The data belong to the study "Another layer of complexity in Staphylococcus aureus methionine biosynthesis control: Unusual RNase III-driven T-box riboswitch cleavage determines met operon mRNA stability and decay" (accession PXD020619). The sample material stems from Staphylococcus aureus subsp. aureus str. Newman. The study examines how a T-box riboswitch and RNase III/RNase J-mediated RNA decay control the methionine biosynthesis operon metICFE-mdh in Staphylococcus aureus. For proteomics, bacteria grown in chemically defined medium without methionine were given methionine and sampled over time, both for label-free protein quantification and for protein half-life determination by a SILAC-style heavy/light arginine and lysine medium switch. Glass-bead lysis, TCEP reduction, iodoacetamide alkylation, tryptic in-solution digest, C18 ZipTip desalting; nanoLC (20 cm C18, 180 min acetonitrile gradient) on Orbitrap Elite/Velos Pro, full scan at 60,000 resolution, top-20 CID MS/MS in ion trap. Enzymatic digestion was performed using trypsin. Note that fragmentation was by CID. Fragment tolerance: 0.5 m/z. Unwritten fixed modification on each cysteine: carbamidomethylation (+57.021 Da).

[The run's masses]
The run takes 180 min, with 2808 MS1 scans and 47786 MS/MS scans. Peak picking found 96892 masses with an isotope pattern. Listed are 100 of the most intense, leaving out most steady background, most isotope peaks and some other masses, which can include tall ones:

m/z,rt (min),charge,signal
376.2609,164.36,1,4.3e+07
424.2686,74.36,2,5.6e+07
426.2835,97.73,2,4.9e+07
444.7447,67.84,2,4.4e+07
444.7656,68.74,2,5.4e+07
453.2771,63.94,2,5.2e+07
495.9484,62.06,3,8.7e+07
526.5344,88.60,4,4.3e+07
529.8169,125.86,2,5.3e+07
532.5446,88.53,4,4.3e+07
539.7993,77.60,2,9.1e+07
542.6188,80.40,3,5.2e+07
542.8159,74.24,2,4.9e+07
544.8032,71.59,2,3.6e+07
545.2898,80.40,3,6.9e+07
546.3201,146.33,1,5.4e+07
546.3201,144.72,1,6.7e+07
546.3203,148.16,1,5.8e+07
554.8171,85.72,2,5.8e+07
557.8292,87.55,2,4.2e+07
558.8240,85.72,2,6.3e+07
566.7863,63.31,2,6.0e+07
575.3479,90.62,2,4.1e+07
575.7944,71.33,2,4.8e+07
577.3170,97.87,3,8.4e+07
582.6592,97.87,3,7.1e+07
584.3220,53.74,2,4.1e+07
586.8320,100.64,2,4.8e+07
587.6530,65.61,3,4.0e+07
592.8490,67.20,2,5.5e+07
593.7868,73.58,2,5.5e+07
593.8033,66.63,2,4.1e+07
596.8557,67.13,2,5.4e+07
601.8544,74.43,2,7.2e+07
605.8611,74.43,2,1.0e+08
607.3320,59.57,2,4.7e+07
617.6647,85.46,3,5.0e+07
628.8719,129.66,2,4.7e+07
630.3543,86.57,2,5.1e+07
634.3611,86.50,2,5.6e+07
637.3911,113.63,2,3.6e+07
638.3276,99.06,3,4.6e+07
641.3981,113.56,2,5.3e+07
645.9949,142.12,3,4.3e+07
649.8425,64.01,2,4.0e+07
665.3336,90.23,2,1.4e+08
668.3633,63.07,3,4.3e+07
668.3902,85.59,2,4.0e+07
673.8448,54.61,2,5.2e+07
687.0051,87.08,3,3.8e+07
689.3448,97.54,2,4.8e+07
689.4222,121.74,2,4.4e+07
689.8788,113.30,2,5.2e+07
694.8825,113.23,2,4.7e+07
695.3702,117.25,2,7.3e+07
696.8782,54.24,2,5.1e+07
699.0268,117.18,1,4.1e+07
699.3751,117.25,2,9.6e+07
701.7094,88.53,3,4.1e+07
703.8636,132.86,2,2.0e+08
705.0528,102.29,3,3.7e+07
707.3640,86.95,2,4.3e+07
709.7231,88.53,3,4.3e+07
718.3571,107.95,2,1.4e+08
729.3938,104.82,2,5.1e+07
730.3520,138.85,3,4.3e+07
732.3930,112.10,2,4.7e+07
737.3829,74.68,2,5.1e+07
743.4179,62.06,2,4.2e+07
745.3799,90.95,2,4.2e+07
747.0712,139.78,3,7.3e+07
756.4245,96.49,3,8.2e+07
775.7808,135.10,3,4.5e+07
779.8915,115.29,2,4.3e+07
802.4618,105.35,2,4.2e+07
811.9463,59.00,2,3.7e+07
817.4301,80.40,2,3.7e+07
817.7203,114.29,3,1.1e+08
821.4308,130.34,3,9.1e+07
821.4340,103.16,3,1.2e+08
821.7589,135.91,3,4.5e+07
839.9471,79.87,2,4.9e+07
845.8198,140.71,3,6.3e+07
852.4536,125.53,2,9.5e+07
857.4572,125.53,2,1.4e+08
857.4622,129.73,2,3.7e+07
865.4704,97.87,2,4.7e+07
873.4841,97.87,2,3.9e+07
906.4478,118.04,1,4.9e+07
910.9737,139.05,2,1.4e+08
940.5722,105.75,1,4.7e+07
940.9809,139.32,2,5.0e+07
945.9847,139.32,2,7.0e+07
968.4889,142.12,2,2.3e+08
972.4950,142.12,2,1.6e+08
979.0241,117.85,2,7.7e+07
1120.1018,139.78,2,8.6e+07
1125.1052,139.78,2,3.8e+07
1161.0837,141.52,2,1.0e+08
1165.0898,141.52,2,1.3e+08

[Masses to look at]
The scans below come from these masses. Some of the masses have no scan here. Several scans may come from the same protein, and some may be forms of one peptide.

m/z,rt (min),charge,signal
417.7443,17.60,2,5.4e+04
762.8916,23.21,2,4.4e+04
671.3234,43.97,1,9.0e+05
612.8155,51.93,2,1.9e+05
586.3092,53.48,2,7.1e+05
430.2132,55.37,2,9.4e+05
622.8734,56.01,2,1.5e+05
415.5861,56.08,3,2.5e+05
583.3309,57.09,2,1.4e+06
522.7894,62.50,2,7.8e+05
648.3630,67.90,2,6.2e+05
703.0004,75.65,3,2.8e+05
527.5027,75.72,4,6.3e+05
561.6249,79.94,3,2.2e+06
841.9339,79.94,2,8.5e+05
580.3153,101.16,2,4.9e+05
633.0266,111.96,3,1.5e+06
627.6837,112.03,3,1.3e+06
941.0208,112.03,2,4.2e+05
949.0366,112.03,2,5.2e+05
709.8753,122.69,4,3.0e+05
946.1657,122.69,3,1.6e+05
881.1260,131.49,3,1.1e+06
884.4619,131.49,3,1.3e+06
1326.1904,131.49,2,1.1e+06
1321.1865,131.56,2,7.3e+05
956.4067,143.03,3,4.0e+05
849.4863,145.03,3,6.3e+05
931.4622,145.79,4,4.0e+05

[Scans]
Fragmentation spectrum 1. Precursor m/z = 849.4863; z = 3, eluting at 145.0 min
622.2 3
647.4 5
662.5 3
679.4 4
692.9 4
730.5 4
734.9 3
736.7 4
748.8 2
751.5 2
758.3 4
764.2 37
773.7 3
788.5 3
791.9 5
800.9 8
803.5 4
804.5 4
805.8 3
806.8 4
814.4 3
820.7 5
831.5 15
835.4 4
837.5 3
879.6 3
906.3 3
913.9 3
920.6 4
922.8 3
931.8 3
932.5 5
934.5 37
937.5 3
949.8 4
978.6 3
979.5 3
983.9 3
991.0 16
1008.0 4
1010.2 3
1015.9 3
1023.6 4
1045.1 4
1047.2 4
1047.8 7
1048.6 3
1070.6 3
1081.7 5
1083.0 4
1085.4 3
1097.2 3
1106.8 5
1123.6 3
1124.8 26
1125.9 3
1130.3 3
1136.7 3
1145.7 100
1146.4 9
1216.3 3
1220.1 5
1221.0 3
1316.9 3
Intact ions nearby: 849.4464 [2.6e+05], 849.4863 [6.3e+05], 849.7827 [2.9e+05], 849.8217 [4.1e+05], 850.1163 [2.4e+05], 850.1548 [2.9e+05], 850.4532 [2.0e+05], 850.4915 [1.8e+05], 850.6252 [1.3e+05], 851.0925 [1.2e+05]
What it could be:
  AGQPVLLGTVAVETSEYISNLLK(+8)K(+8), near certain
Assignments: 831.5: y7+ | 1123.6: y9+ | 934.5: y17++ | 991.0: y18++ | 1145.7: y21++ | 764.2: y21+++ | 679.4: b7+ | 837.5: b9+

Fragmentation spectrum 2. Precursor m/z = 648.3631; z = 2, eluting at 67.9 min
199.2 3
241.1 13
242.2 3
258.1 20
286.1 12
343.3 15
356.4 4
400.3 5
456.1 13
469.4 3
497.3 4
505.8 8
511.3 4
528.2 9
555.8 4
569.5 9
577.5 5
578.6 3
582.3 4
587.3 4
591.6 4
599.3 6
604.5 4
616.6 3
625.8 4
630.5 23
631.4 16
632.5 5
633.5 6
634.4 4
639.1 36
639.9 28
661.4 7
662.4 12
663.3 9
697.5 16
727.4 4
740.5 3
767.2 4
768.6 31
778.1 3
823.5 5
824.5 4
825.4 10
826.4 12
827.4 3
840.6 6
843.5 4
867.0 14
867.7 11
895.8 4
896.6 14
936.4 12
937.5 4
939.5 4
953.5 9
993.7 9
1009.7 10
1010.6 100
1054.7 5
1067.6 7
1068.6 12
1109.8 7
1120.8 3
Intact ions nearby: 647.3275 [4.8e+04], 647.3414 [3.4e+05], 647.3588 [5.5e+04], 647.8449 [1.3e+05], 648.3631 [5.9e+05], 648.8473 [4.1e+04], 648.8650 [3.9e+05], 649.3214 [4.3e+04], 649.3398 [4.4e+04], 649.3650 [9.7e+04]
What it could be:
  WVNQAQLLTSK(+8), near certain
Assignments: 242.2: y2+ | 343.3: y3+ | 569.5: y5+ | 697.5: y6+ | 768.6: y7+ | 896.6: y8+ | 1010.6: y9+ | 505.8: y9++ | 1109.8: y10+ | 286.1: b2+ | 400.3: b3+ | 528.2: b4+ | 599.3: b5+ | 727.4: b6+ | 840.6: b7+ | 953.5: b8+ | 1054.7: b9+ | 993.7: y9-NH3+ | 511.3: b4-NH3+ | 582.3: b5-NH3+ | 823.5: b7-NH3+ | 258.1: a2+ | 639.1: precursor-H2O++

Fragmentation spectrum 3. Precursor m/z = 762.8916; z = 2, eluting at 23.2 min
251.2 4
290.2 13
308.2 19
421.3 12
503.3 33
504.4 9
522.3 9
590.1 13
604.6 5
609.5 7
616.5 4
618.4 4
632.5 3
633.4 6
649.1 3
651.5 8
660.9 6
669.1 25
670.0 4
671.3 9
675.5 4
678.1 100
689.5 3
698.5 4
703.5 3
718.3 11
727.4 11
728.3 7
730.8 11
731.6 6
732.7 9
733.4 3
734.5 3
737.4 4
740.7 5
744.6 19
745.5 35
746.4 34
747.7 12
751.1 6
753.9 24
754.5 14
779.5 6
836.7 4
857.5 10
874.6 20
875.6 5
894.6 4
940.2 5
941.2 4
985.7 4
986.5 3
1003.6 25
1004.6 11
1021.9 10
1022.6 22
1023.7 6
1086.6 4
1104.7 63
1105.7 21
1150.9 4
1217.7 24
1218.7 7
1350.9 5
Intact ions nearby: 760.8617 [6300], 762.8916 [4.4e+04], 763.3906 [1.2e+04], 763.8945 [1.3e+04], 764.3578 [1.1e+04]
What it could be:
  AVHLTEQGADKAER, near certain
Assignments: 503.3: y4+ | 618.4: y5+ | 689.5: y6+ | 746.4: y7+ | 874.6: y8+ | 1003.6: y9+ | 1104.7: y10+ | 1217.7: y11+ | 609.5: y11++ | 678.1: y12++ | 727.4: y13++ | 308.2: b3+ | 421.3: b4+ | 522.3: b5+ | 651.5: b6+ | 779.5: b7+ | 836.7: b8+ | 1022.6: b10+ | 1350.9: b13+ | 857.5: y8-NH3+ | 985.7: y9-H2O+ | 1086.6: y10-H2O+ | 669.1: y12-H2O++ | 290.2: b3-H2O+ | 633.4: b6-H2O+ | 753.9: precursor-H2O++ | 875.6: y8+ isotope | 1004.6: y9+ isotope | 1023.7: b10+ isotope | 1105.7: y10+ isotope | 1218.7: y11+ isotope

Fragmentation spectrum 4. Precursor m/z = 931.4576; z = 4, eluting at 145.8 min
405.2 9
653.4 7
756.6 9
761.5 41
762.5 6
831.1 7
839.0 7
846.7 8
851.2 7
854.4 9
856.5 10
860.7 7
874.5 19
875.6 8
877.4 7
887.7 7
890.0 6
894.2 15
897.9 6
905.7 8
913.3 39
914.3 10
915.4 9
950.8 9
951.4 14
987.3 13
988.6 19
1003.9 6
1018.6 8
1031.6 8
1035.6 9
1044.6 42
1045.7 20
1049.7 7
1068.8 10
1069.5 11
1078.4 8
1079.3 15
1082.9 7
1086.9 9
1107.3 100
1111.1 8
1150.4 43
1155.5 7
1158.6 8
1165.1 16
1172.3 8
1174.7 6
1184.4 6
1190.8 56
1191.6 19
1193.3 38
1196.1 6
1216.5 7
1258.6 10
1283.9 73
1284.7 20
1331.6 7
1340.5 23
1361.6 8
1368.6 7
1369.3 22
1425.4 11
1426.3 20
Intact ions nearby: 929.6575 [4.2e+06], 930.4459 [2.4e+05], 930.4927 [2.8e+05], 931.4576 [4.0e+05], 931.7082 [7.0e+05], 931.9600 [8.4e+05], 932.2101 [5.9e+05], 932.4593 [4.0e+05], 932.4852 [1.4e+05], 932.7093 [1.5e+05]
What it could be:
  FIEDIDHVNPDEVRVEDIDEWIGLLDQLEEK, near certain
Assignments: 405.2: y3+ | 761.5: y6+ | 874.5: y7+ | 1044.6: y9+ | 851.2: y14++ | 1150.4: y19++ | 890.0: b15++ | 1068.8: b18++ | 1190.8: b20++ | 1283.9: b21++ | 1340.5: b22++ | 894.2: b22+++ | 1425.4: b24++ | 950.8: b24+++ | 988.6: b25+++ | 1069.5: b27+++ | 1107.3: b28+++ | 1193.3: b30+++ | 951.4: b8-H2O+ | 856.5: y7-H2O+ or b21+++ | 875.6: y7+ isotope | 1045.7: y9+ isotope

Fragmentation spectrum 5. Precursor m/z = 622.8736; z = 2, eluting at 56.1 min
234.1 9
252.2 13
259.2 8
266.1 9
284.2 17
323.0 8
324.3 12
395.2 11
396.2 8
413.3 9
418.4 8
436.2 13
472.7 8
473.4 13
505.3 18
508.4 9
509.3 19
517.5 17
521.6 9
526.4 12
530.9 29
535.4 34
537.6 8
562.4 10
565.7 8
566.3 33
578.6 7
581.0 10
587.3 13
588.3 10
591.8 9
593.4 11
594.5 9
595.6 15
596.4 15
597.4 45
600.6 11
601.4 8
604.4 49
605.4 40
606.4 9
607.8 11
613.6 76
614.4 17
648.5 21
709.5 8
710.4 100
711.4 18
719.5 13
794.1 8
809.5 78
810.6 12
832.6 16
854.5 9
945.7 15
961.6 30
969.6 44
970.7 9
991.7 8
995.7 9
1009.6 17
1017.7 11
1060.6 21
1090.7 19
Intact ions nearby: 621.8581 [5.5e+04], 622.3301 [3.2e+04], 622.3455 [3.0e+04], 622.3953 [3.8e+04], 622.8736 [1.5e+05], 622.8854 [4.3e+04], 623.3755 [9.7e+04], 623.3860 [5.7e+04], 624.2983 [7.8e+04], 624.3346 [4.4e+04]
What it could be:
  LADK(+8)VIALEEK(+8), near certain
Assignments: 284.2: y2+ | 413.3: y3+ | 526.4: y4+ | 597.4: y5+ | 710.4: y6+ | 809.5: y7+ | 945.7: y8+ | 473.4: y8++ | 1060.6: y9+ | 530.9: y9++ | 566.3: y10++ | 436.2: b4+ | 535.4: b5+ | 648.5: b6+ | 719.5: b7+ | 832.6: b8+ | 961.6: b9+ | 1090.7: b10+ | 395.2: y3-H2O+ | 509.3: y4-NH3+ | 418.4: b4-H2O+ | 259.2: b5-H2O++ | 613.6: precursor-H2O++ | 711.4: y6+ isotope | 810.6: y7+ isotope

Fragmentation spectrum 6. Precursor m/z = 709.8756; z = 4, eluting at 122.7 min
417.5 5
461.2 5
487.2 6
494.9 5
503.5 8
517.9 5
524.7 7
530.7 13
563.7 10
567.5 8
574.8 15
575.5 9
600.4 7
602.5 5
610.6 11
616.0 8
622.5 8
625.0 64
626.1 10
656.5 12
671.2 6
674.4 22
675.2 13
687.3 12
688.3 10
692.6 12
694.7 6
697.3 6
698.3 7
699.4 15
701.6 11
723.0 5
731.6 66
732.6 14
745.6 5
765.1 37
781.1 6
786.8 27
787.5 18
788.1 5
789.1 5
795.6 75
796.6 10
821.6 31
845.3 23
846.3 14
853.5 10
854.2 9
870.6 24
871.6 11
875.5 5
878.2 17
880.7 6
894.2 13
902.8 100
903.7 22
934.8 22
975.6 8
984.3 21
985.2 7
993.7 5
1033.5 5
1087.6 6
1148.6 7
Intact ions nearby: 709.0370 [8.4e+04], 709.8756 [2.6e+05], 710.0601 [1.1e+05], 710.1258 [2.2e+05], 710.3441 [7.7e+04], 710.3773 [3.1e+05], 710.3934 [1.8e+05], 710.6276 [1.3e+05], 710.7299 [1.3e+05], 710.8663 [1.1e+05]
What it could be:
  MFK(+8)VENLYDVQNVDVISHINTALR(+10), near certain
Assignments: 697.3: y6+ | 674.4: y12++ | 731.6: y13++ | 795.6: y14++ | 845.3: y15++ | 984.3: y17++ | 656.5: y17+++ | 870.6: b7+ | 1033.5: b8+ | 1148.6: b9+ | 574.8: b9++ | 745.6: b12++ | 853.5: b7-NH3+ or y22+++ | 902.8: y16++ or y23+++ | 871.6: b7+ isotope

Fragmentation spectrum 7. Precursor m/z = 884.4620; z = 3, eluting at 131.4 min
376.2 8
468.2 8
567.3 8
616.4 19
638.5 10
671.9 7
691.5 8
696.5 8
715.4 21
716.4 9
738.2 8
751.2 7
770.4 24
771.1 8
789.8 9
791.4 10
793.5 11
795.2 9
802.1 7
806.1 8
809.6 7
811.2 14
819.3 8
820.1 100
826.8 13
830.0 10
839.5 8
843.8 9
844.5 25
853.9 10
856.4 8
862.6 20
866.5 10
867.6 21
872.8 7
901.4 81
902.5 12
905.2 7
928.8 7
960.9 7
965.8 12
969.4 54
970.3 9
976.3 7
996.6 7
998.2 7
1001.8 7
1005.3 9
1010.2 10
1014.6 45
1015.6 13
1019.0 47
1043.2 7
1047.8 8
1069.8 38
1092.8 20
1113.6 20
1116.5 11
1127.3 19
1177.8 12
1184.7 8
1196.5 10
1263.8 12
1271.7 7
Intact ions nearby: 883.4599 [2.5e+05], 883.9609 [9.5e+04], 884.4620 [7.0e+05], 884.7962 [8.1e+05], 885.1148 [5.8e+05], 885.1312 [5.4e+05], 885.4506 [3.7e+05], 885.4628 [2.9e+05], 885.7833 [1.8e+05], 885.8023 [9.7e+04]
What it could be:
  AGALAANYPFATIDPNVGIVEVPDAR(+10), very likely
Assignments: 468.2: y4+ | 567.3: y5+ | 696.5: y6+ | 795.2: y7+ | 638.5: y12++ | 843.8: b17++ | 872.8: b18++ | 1043.2: b21++ | 1092.8: b22++ | 715.4: b8-NH3+ | 969.4: b20-H2O++ | 716.4: b8-NH3+ isotope

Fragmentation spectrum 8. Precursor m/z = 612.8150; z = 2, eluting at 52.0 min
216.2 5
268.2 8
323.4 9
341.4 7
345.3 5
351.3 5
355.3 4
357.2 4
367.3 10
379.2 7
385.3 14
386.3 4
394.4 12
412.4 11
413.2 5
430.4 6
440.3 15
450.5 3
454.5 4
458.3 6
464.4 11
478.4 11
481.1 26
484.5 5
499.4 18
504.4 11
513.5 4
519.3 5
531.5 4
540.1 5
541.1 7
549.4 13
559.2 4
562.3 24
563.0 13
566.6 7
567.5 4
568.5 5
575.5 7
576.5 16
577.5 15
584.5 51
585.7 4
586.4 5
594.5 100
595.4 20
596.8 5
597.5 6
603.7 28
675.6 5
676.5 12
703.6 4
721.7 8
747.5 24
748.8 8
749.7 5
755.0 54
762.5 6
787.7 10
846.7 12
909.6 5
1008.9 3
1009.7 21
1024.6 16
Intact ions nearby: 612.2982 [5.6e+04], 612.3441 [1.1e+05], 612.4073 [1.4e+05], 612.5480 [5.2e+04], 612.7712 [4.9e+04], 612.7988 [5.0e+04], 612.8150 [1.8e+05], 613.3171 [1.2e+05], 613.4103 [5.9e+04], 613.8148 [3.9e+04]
What it could be:
  SQYVATAYVGR(+10), near certain
Assignments: 341.4: y3+ | 504.4: y4+ | 575.5: y5+ | 676.5: y6+ | 747.5: y7+ | 846.7: y8+ | 1009.7: y9+ | 216.2: b2+ | 379.2: b3+ | 478.4: b4+ | 549.4: b5+ | 323.4: y3-H2O+ | 531.5: b5-H2O+ | 703.6: b7-H2O+ | 351.3: a3+

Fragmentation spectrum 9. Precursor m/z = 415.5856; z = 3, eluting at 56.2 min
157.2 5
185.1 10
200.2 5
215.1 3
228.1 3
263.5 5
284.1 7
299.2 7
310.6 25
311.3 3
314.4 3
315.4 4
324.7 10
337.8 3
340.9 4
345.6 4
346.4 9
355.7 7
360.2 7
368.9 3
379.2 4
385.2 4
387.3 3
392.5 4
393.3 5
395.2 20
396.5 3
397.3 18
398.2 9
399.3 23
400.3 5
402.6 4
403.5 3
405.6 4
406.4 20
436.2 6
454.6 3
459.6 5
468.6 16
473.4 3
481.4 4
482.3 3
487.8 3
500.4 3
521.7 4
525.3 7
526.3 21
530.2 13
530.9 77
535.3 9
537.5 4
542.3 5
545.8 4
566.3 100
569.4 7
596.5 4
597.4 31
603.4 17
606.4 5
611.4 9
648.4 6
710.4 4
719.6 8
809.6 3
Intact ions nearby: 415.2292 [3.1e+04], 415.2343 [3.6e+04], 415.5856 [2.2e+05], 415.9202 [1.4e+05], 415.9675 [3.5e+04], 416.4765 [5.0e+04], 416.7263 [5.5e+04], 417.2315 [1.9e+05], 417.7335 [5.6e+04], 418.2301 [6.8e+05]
The same neutral mass as scan 5, at another charge and at about the same time. The peaks in common include scan 5's b7+, y2+, y4+, y5+, y6+, y7+, y9++ and y10++.
What it could be:
  LADK(+8)VIALEEK(+8), near certain
Assignments: 284.1: y2+ | 526.3: y4+ | 597.4: y5+ | 299.2: y5++ | 710.4: y6+ | 809.6: y7+ | 530.9: y9++ | 566.3: y10++ | 185.1: b2+ | 436.2: b4+ | 535.3: b5+ | 648.4: b6+ | 324.7: b6++ | 719.6: b7+ | 481.4: b9++ | 545.8: b10++ | 395.2: y3-H2O+ | 157.2: a2+

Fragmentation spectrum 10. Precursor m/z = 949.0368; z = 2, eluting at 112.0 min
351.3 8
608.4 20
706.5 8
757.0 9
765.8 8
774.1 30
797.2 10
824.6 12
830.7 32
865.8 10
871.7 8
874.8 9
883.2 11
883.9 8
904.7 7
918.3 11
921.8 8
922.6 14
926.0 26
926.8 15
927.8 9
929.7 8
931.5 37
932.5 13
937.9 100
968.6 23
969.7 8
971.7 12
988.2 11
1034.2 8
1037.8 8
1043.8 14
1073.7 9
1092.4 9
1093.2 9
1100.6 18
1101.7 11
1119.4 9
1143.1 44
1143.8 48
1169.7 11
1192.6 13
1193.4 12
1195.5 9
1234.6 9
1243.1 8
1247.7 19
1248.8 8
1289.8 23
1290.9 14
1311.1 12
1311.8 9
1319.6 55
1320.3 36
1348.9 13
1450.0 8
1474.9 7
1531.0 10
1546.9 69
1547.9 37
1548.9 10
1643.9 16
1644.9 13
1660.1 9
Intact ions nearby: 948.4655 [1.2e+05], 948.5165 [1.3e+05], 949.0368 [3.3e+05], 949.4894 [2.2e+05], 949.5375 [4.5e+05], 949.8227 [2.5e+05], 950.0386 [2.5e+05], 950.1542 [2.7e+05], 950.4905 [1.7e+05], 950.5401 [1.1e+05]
What it could be:
  K(+8)TLPTTFEFTDIAGIVK(+8), very likely
  K(+8)TIPTTFEFTDIAGIVK(+8), long shot
Assignments for the first candidate: 608.4: y6+ | 824.6: y8+ | 971.7: y9+ | 1100.6: y10+ | 1247.7: y11+ | 1348.9: y12+ | 1450.0: y13+ | 1546.9: y14+ | 774.1: y14++ | 1660.1: y15+ | 830.7: y15++ | 351.3: b3+ | 1073.7: b9+ | 1289.8: b11+ | 1531.0: b14+ | 1643.9: b15+ | 706.5: y7-NH3+ | 1101.7: y10+ isotope | 1248.8: y11+ isotope | 1290.9: b11+ isotope | 1547.9: y14+ isotope | 1644.9: b15+ isotope

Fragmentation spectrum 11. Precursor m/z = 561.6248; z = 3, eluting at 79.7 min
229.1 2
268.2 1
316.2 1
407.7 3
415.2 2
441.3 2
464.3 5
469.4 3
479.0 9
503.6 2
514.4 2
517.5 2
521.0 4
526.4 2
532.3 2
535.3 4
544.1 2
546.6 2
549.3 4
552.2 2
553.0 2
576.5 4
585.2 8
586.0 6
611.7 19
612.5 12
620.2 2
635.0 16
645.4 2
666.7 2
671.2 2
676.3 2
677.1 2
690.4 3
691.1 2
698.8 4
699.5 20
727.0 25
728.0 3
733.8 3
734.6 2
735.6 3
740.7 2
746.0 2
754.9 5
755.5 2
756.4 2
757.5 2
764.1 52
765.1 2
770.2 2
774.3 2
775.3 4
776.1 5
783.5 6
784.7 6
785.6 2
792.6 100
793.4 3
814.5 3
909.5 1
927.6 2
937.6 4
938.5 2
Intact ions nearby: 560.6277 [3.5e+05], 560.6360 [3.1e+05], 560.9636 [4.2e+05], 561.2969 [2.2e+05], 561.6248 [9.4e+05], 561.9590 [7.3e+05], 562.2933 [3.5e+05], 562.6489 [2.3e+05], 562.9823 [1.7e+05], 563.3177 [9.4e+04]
What it could be:
  VEGNNFDARKTYLR, very likely
Assignments: 585.2: y9++ | 699.5: y11++ | 792.6: y13++ | 229.1: b2+ | 514.4: b5+ | 754.9: b13++

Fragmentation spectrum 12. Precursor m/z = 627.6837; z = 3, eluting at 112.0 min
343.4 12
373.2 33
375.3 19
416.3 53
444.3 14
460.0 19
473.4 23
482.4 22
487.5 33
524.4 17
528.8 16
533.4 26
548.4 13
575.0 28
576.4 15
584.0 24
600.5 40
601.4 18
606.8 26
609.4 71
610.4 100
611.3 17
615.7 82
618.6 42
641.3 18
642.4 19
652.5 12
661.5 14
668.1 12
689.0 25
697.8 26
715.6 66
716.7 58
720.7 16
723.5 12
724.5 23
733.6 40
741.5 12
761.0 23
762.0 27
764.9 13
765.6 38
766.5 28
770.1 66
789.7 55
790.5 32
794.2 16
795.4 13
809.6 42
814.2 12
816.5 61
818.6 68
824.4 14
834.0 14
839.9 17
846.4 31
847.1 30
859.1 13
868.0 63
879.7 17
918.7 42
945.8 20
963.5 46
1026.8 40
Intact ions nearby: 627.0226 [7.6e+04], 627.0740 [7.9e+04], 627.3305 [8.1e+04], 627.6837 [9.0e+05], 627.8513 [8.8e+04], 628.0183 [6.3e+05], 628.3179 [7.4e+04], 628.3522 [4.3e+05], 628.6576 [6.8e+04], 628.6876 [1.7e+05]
What it could be:
  KTLPTTFEFTDIAGIVK, near certain
Assignments: 416.3: y4+ | 487.5: y5+ | 600.5: y6+ | 715.6: y7+ | 816.5: y8+ | 963.5: y9+ | 482.4: y9++ | 770.1: y14++ | 343.4: b3+ | 642.4: b6+ | 918.7: b8+ | 460.0: b8++ | 533.4: b9++ | 584.0: b10++ | 641.3: b11++ | 733.6: b13++ | 762.0: b14++ | 818.6: b15++ | 868.0: b16++ | 575.0: b10-H2O++ | 859.1: b16-H2O++ | 524.4: b5-NH3+ or b9-H2O++ | 601.4: y6+ isotope

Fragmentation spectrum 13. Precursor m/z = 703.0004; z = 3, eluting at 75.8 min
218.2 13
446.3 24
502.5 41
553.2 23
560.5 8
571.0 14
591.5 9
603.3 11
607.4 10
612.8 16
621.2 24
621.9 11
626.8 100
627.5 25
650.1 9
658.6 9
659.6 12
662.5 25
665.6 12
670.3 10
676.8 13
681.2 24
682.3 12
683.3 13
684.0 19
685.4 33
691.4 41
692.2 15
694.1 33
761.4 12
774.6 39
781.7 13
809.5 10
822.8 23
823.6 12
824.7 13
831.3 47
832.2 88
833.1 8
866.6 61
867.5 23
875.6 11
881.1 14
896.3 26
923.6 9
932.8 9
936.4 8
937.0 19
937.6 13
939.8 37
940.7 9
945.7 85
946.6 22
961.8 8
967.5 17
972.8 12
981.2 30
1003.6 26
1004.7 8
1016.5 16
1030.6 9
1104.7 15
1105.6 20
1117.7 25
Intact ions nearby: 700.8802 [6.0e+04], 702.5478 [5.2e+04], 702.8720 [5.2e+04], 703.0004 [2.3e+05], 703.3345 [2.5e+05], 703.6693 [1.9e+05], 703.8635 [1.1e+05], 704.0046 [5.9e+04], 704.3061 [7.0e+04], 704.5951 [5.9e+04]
What it could be:
  NDSKDFFLHHGFTDVEAK, near certain
Assignments: 218.2: y2+ | 446.3: y4+ | 662.5: y6+ | 809.5: y7+ | 866.6: y8+ | 1003.6: y9+ | 502.5: y9++ | 571.0: y10++ | 627.5: y11++ | 774.6: y13++ | 832.2: y14++ | 896.3: y15++ | 939.8: y16++ | 626.8: y16+++ | 560.5: b5+ | 967.5: b8+ | 1104.7: b9+ | 553.2: b9++ | 650.1: b11++ | 831.3: b14++ | 881.1: b15++ | 945.7: b16++ | 981.2: b17++ | 867.5: y8+ isotope | 1004.7: y9+ isotope

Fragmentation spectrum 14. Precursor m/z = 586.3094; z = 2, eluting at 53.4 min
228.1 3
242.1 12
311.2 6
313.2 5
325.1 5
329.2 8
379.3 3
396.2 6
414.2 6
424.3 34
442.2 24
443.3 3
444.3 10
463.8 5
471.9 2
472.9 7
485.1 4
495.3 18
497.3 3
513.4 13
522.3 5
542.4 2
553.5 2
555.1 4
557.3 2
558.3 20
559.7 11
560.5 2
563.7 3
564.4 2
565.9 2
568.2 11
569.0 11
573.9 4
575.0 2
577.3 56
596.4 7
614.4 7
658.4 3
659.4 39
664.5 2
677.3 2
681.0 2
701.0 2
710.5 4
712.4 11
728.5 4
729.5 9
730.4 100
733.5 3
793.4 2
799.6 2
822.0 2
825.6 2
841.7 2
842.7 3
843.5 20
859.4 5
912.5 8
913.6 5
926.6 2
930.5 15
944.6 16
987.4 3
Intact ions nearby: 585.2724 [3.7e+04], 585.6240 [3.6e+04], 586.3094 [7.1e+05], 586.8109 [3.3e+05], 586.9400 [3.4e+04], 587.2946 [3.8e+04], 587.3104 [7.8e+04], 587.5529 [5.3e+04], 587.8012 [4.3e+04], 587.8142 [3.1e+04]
What it could be:
  GAVTIATNMAGR(+10), near certain
Assignments: 242.1: y2+ | 313.2: y3+ | 444.3: y4+ | 558.3: y5+ | 659.4: y6+ | 730.4: y7+ | 843.5: y8+ | 944.6: y9+ | 472.9: y9++ | 522.3: y10++ | 228.1: b3+ | 329.2: b4+ | 442.2: b5+ | 513.4: b6+ | 614.4: b7+ | 728.5: b8+ | 859.4: b9+ | 930.5: b10+ | 987.4: b11+ | 712.4: y7-H2O+ | 825.6: y8-H2O+ | 926.6: y9-H2O+ | 311.2: b4-H2O+ | 424.3: b5-H2O+ | 495.3: b6-H2O+ | 596.4: b7-H2O+ | 710.5: b8-H2O+ | 912.5: b10-H2O+ | 414.2: a5+ | 577.3: precursor-H2O++ | 443.3: b5+ isotope

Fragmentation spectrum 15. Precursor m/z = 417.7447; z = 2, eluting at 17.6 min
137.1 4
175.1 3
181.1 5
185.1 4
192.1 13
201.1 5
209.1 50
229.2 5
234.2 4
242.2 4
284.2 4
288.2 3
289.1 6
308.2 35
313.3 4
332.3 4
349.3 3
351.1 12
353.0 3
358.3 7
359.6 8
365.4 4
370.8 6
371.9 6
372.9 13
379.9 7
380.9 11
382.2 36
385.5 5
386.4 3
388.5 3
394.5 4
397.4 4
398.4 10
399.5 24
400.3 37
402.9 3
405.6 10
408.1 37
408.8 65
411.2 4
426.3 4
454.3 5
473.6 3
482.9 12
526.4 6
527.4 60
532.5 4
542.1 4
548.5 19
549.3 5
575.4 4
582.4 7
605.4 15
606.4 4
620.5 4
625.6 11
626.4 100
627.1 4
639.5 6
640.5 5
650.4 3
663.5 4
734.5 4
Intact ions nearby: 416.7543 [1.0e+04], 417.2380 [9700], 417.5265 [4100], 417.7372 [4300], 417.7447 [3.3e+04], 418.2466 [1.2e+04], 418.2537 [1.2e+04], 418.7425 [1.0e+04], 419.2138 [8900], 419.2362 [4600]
What it could be:
  AHVTLQR(+10), near certain
Assignments: 185.1: y1+ | 313.3: y2+ | 426.3: y3+ | 527.4: y4+ | 626.4: y5+ | 382.2: y6++ | 209.1: b2+ | 308.2: b3+ | 650.4: b6+ | 192.1: b2-NH3+ | 181.1: a2+ | 408.8: precursor-H2O++

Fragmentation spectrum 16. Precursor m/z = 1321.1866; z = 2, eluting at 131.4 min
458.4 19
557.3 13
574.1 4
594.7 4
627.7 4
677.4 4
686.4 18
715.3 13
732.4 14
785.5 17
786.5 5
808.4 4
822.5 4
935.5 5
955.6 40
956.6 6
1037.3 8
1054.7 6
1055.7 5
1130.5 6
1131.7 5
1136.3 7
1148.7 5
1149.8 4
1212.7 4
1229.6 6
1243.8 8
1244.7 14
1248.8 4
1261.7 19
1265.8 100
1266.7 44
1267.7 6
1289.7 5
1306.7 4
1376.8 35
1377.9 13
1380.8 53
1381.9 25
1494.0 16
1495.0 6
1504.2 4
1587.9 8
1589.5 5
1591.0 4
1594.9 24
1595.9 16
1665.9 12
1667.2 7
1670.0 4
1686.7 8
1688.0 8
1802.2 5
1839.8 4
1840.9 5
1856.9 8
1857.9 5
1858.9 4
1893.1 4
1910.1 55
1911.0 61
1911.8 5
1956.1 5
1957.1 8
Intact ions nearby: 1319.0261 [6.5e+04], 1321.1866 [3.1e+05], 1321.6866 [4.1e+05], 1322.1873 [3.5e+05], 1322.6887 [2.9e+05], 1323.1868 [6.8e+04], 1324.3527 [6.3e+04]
Relative to scan 7, this peptide measures about 10.01 Da lighter. Moved by the same mass: scan 7's y4+ to 458.4, y5+ to 557.3, y6+ to 686.4, y7+ to 785.5.
What it could be:
  AGALAANYPFATIDPNVGIVEVPDAR, near certain
Assignments: 458.4: y4+ | 557.3: y5+ | 686.4: y6+ | 785.5: y7+ | 955.6: y9+ | 1054.7: y10+ | 1265.8: y12+ | 1380.8: y13+ | 1494.0: y14+ | 1594.9: y15+ | 1665.9: y16+ | 1910.1: y18+ | 1037.3: y19++ | 732.4: b8+ | 1148.7: b12+ | 1261.7: b13+ | 1376.8: b14+ | 1587.9: b16+ | 1686.7: b17+ | 1856.9: b19+ | 1956.1: b20+ | 1893.1: y18-NH3+ | 715.3: b8-NH3+ | 1130.5: b12-H2O+ | 1243.8: b13-H2O+ | 1244.7: b13-NH3+ | 1670.0: b17-NH3+ | 786.5: y7+ isotope | 956.6: y9+ isotope | 1149.8: b12+ isotope | 1266.7: y12+ isotope | 1377.9: b14+ isotope | 1381.9: y13+ isotope | 1495.0: y14+ isotope | 1595.9: y15+ isotope | 1857.9: b19+ isotope | 1911.0: y18+ isotope

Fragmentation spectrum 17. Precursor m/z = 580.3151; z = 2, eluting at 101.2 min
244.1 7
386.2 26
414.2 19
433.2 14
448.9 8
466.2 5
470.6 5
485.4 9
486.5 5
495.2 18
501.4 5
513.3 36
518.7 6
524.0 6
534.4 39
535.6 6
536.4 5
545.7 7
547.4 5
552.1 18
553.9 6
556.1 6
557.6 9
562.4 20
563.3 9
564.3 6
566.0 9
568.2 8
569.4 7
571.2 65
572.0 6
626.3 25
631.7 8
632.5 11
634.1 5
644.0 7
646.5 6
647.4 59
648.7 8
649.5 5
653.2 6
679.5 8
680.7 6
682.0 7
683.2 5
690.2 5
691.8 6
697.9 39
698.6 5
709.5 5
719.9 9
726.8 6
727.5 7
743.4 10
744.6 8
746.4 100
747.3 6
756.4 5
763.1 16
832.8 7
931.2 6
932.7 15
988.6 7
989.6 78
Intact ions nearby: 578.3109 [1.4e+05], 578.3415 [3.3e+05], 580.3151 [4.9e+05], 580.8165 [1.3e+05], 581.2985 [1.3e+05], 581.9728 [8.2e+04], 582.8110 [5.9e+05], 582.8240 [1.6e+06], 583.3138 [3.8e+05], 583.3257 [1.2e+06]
What it could be:
  GLGWVLTYDK(+8), near certain
Assignments: 433.2: y3+ | 534.4: y4+ | 647.4: y5+ | 746.4: y6+ | 932.7: y7+ | 989.6: y8+ | 552.1: y9++ | 414.2: b4+ | 513.3: b5+ | 626.3: b6+ | 727.5: b7+ | 709.5: b7-H2O+ | 386.2: a4+ | 485.4: a5+ | 495.2: b5-H2O+ or y8++ | 571.2: precursor-H2O++ | 747.3: y6+ isotope

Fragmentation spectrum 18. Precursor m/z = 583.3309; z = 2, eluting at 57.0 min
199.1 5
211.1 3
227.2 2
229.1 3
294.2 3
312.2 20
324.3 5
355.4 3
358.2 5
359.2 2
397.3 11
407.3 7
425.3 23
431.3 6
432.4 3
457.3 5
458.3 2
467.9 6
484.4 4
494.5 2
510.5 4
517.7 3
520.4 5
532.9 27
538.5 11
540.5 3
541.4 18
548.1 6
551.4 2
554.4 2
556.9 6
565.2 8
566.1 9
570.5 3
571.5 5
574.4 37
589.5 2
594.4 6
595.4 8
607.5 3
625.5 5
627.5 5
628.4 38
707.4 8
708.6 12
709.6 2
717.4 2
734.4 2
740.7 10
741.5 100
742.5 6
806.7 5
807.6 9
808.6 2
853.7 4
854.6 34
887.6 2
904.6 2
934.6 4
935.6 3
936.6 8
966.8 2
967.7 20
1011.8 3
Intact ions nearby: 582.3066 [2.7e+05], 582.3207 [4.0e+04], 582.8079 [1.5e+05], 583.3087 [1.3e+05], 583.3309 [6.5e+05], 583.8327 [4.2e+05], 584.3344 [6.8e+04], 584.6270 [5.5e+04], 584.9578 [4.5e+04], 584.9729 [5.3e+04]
What it could be:
  TPLIISGEAEK(+8), near certain
Assignments: 355.4: y3+ | 484.4: y4+ | 541.4: y5+ | 628.4: y6+ | 741.5: y7+ | 854.6: y8+ | 967.7: y9+ | 532.9: y10++ | 312.2: b3+ | 425.3: b4+ | 538.5: b5+ | 625.5: b6+ | 1011.8: b10+ | 294.2: b3-H2O+ | 407.3: b4-H2O+ | 520.4: b5-H2O+ | 607.5: b6-H2O+ | 397.3: a4+ | 510.5: a5+ | 574.4: precursor-H2O++ | 742.5: y7+ isotope

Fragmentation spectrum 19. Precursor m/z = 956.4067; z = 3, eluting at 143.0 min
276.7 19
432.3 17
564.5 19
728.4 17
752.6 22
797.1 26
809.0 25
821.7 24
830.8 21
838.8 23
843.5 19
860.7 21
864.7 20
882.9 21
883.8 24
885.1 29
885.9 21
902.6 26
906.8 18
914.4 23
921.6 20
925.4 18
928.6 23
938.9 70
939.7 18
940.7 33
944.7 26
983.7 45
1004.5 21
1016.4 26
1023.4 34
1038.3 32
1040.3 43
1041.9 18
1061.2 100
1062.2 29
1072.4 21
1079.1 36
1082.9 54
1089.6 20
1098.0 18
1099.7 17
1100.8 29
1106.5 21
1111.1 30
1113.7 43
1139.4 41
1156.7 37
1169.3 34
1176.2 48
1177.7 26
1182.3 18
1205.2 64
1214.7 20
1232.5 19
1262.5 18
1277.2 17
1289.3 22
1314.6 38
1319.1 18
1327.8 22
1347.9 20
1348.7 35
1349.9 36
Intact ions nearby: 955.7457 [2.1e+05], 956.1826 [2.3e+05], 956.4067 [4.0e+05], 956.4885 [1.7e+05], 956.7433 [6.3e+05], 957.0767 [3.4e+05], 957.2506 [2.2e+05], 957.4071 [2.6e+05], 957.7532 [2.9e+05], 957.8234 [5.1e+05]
What it could be:
  DYQNEGHELFDIMMQNIEEDTCK(+8), long shot
Assignments: 902.6: y7+ | 1016.4: y8+ | 1348.7: b11+ | 797.1: b13++ | 983.7: b16++ | 1040.3: b17++ | 1169.3: b19++ | 1277.2: b21++ | 1100.8: y18-H2O++ | 1349.9: b11+ isotope

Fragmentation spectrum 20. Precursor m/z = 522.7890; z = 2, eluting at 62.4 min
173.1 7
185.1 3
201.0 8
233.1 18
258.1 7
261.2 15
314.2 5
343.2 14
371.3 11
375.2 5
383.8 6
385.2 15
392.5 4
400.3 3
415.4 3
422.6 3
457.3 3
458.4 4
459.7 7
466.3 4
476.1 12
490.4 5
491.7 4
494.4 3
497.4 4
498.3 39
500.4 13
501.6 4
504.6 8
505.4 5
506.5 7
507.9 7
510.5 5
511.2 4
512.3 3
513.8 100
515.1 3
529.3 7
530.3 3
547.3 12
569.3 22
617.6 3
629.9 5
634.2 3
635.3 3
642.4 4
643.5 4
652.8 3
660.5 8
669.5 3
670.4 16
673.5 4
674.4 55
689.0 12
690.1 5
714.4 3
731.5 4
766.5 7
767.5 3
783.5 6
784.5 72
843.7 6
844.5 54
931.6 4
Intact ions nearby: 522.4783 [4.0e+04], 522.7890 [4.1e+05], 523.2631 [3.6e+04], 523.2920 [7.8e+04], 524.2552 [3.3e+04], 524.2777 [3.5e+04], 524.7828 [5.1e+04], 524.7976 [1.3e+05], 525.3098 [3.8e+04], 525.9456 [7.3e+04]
What it could be:
  LFNTALAER(+10), near certain
Assignments: 185.1: y1+ | 314.2: y2+ | 385.2: y3+ | 498.3: y4+ | 569.3: y5+ | 670.4: y6+ | 784.5: y7+ | 931.6: y8+ | 466.3: y8++ | 261.2: b2+ | 375.2: b3+ | 476.1: b4+ | 547.3: b5+ | 660.5: b6+ | 731.5: b7+ | 766.5: y7-H2O+ | 529.3: b5-H2O+ | 642.4: b6-H2O+ | 714.4: b7-NH3+ | 233.1: a2+ | 513.8: precursor-H2O++

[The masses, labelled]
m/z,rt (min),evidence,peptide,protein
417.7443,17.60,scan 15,AHVTLQR(+10),secA1
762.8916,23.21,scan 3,AVHLTEQGADKAER,secA1
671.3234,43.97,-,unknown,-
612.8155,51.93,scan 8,SQYVATAYVGR(+10),Uncharacterized protein (A0A0H3K7Y9)
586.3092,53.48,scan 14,GAVTIATNMAGR(+10),secA1
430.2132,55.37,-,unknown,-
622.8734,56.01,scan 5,LADK(+8)VIALEEK(+8),secA1
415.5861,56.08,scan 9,LADK(+8)VIALEEK(+8),secA1
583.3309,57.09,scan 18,TPLIISGEAEK(+8),secA1
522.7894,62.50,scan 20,LFNTALAER(+10),Uncharacterized protein (A0A0H3K7Y9)
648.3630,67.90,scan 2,WVNQAQLLTSK(+8),ychF
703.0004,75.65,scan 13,NDSKDFFLHHGFTDVEAK,SAV1176 (or a close relative)
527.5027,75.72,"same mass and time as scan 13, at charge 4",NDSKDFFLHHGFTDVEAK,SAV1176 (or a close relative)
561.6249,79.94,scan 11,VEGNNFDARKTYLR,a variant or close relative of secA1
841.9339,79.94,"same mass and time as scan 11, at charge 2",VEGNNFDARKTYLR,a variant or close relative of secA1
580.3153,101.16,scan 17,GLGWVLTYDK(+8),Uncharacterized protein (A0A0H3K7Y9)
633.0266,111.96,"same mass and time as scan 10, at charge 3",K(+8)TLPTTFEFTDIAGIVK(+8),ychF
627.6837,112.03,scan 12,KTLPTTFEFTDIAGIVK,ychF
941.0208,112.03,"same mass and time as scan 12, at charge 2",KTLPTTFEFTDIAGIVK,ychF
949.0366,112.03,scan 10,K(+8)TLPTTFEFTDIAGIVK(+8),ychF
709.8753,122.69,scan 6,MFK(+8)VENLYDVQNVDVISHINTALR(+10),secA1
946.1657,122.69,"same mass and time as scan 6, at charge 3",MFK(+8)VENLYDVQNVDVISHINTALR(+10),secA1
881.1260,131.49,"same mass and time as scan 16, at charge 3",AGALAANYPFATIDPNVGIVEVPDAR,ychF
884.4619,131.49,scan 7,AGALAANYPFATIDPNVGIVEVPDAR(+10),ychF
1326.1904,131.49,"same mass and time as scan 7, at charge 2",AGALAANYPFATIDPNVGIVEVPDAR(+10),ychF
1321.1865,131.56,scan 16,AGALAANYPFATIDPNVGIVEVPDAR,ychF
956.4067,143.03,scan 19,DYQNEGHELFDIMMQNIEEDTCK(+8) (only a guess),"secA1, if the peptide is right"
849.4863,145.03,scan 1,AGQPVLLGTVAVETSEYISNLLK(+8)K(+8),secA1
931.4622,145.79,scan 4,FIEDIDHVNPDEVRVEDIDEWIGLLDQLEEK,Uncharacterized protein (A0A0H3KDM7)

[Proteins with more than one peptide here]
- Scans 1, 3, 5, 6, 9, 11, 14, 15 and 18: 8 peptides of Protein translocase subunit SecA 1 (secA1, A6QF62) or of its close relatives. Scan 19 may belong here too.
- Scans 2, 7, 10, 12 and 16: 3 peptides of Ribosome-binding ATPase YchF (ychF, A0A0H3K6X1). These scans cover residues 25-50, 62-78 and 190-200 of its 365 residues.
- Scans 8, 17 and 20: 3 peptides of Uncharacterized protein (NWMN_0947, A0A0H3K7Y9). These scans cover residues 45-55, 59-68 and 80-88 of its 390 residues.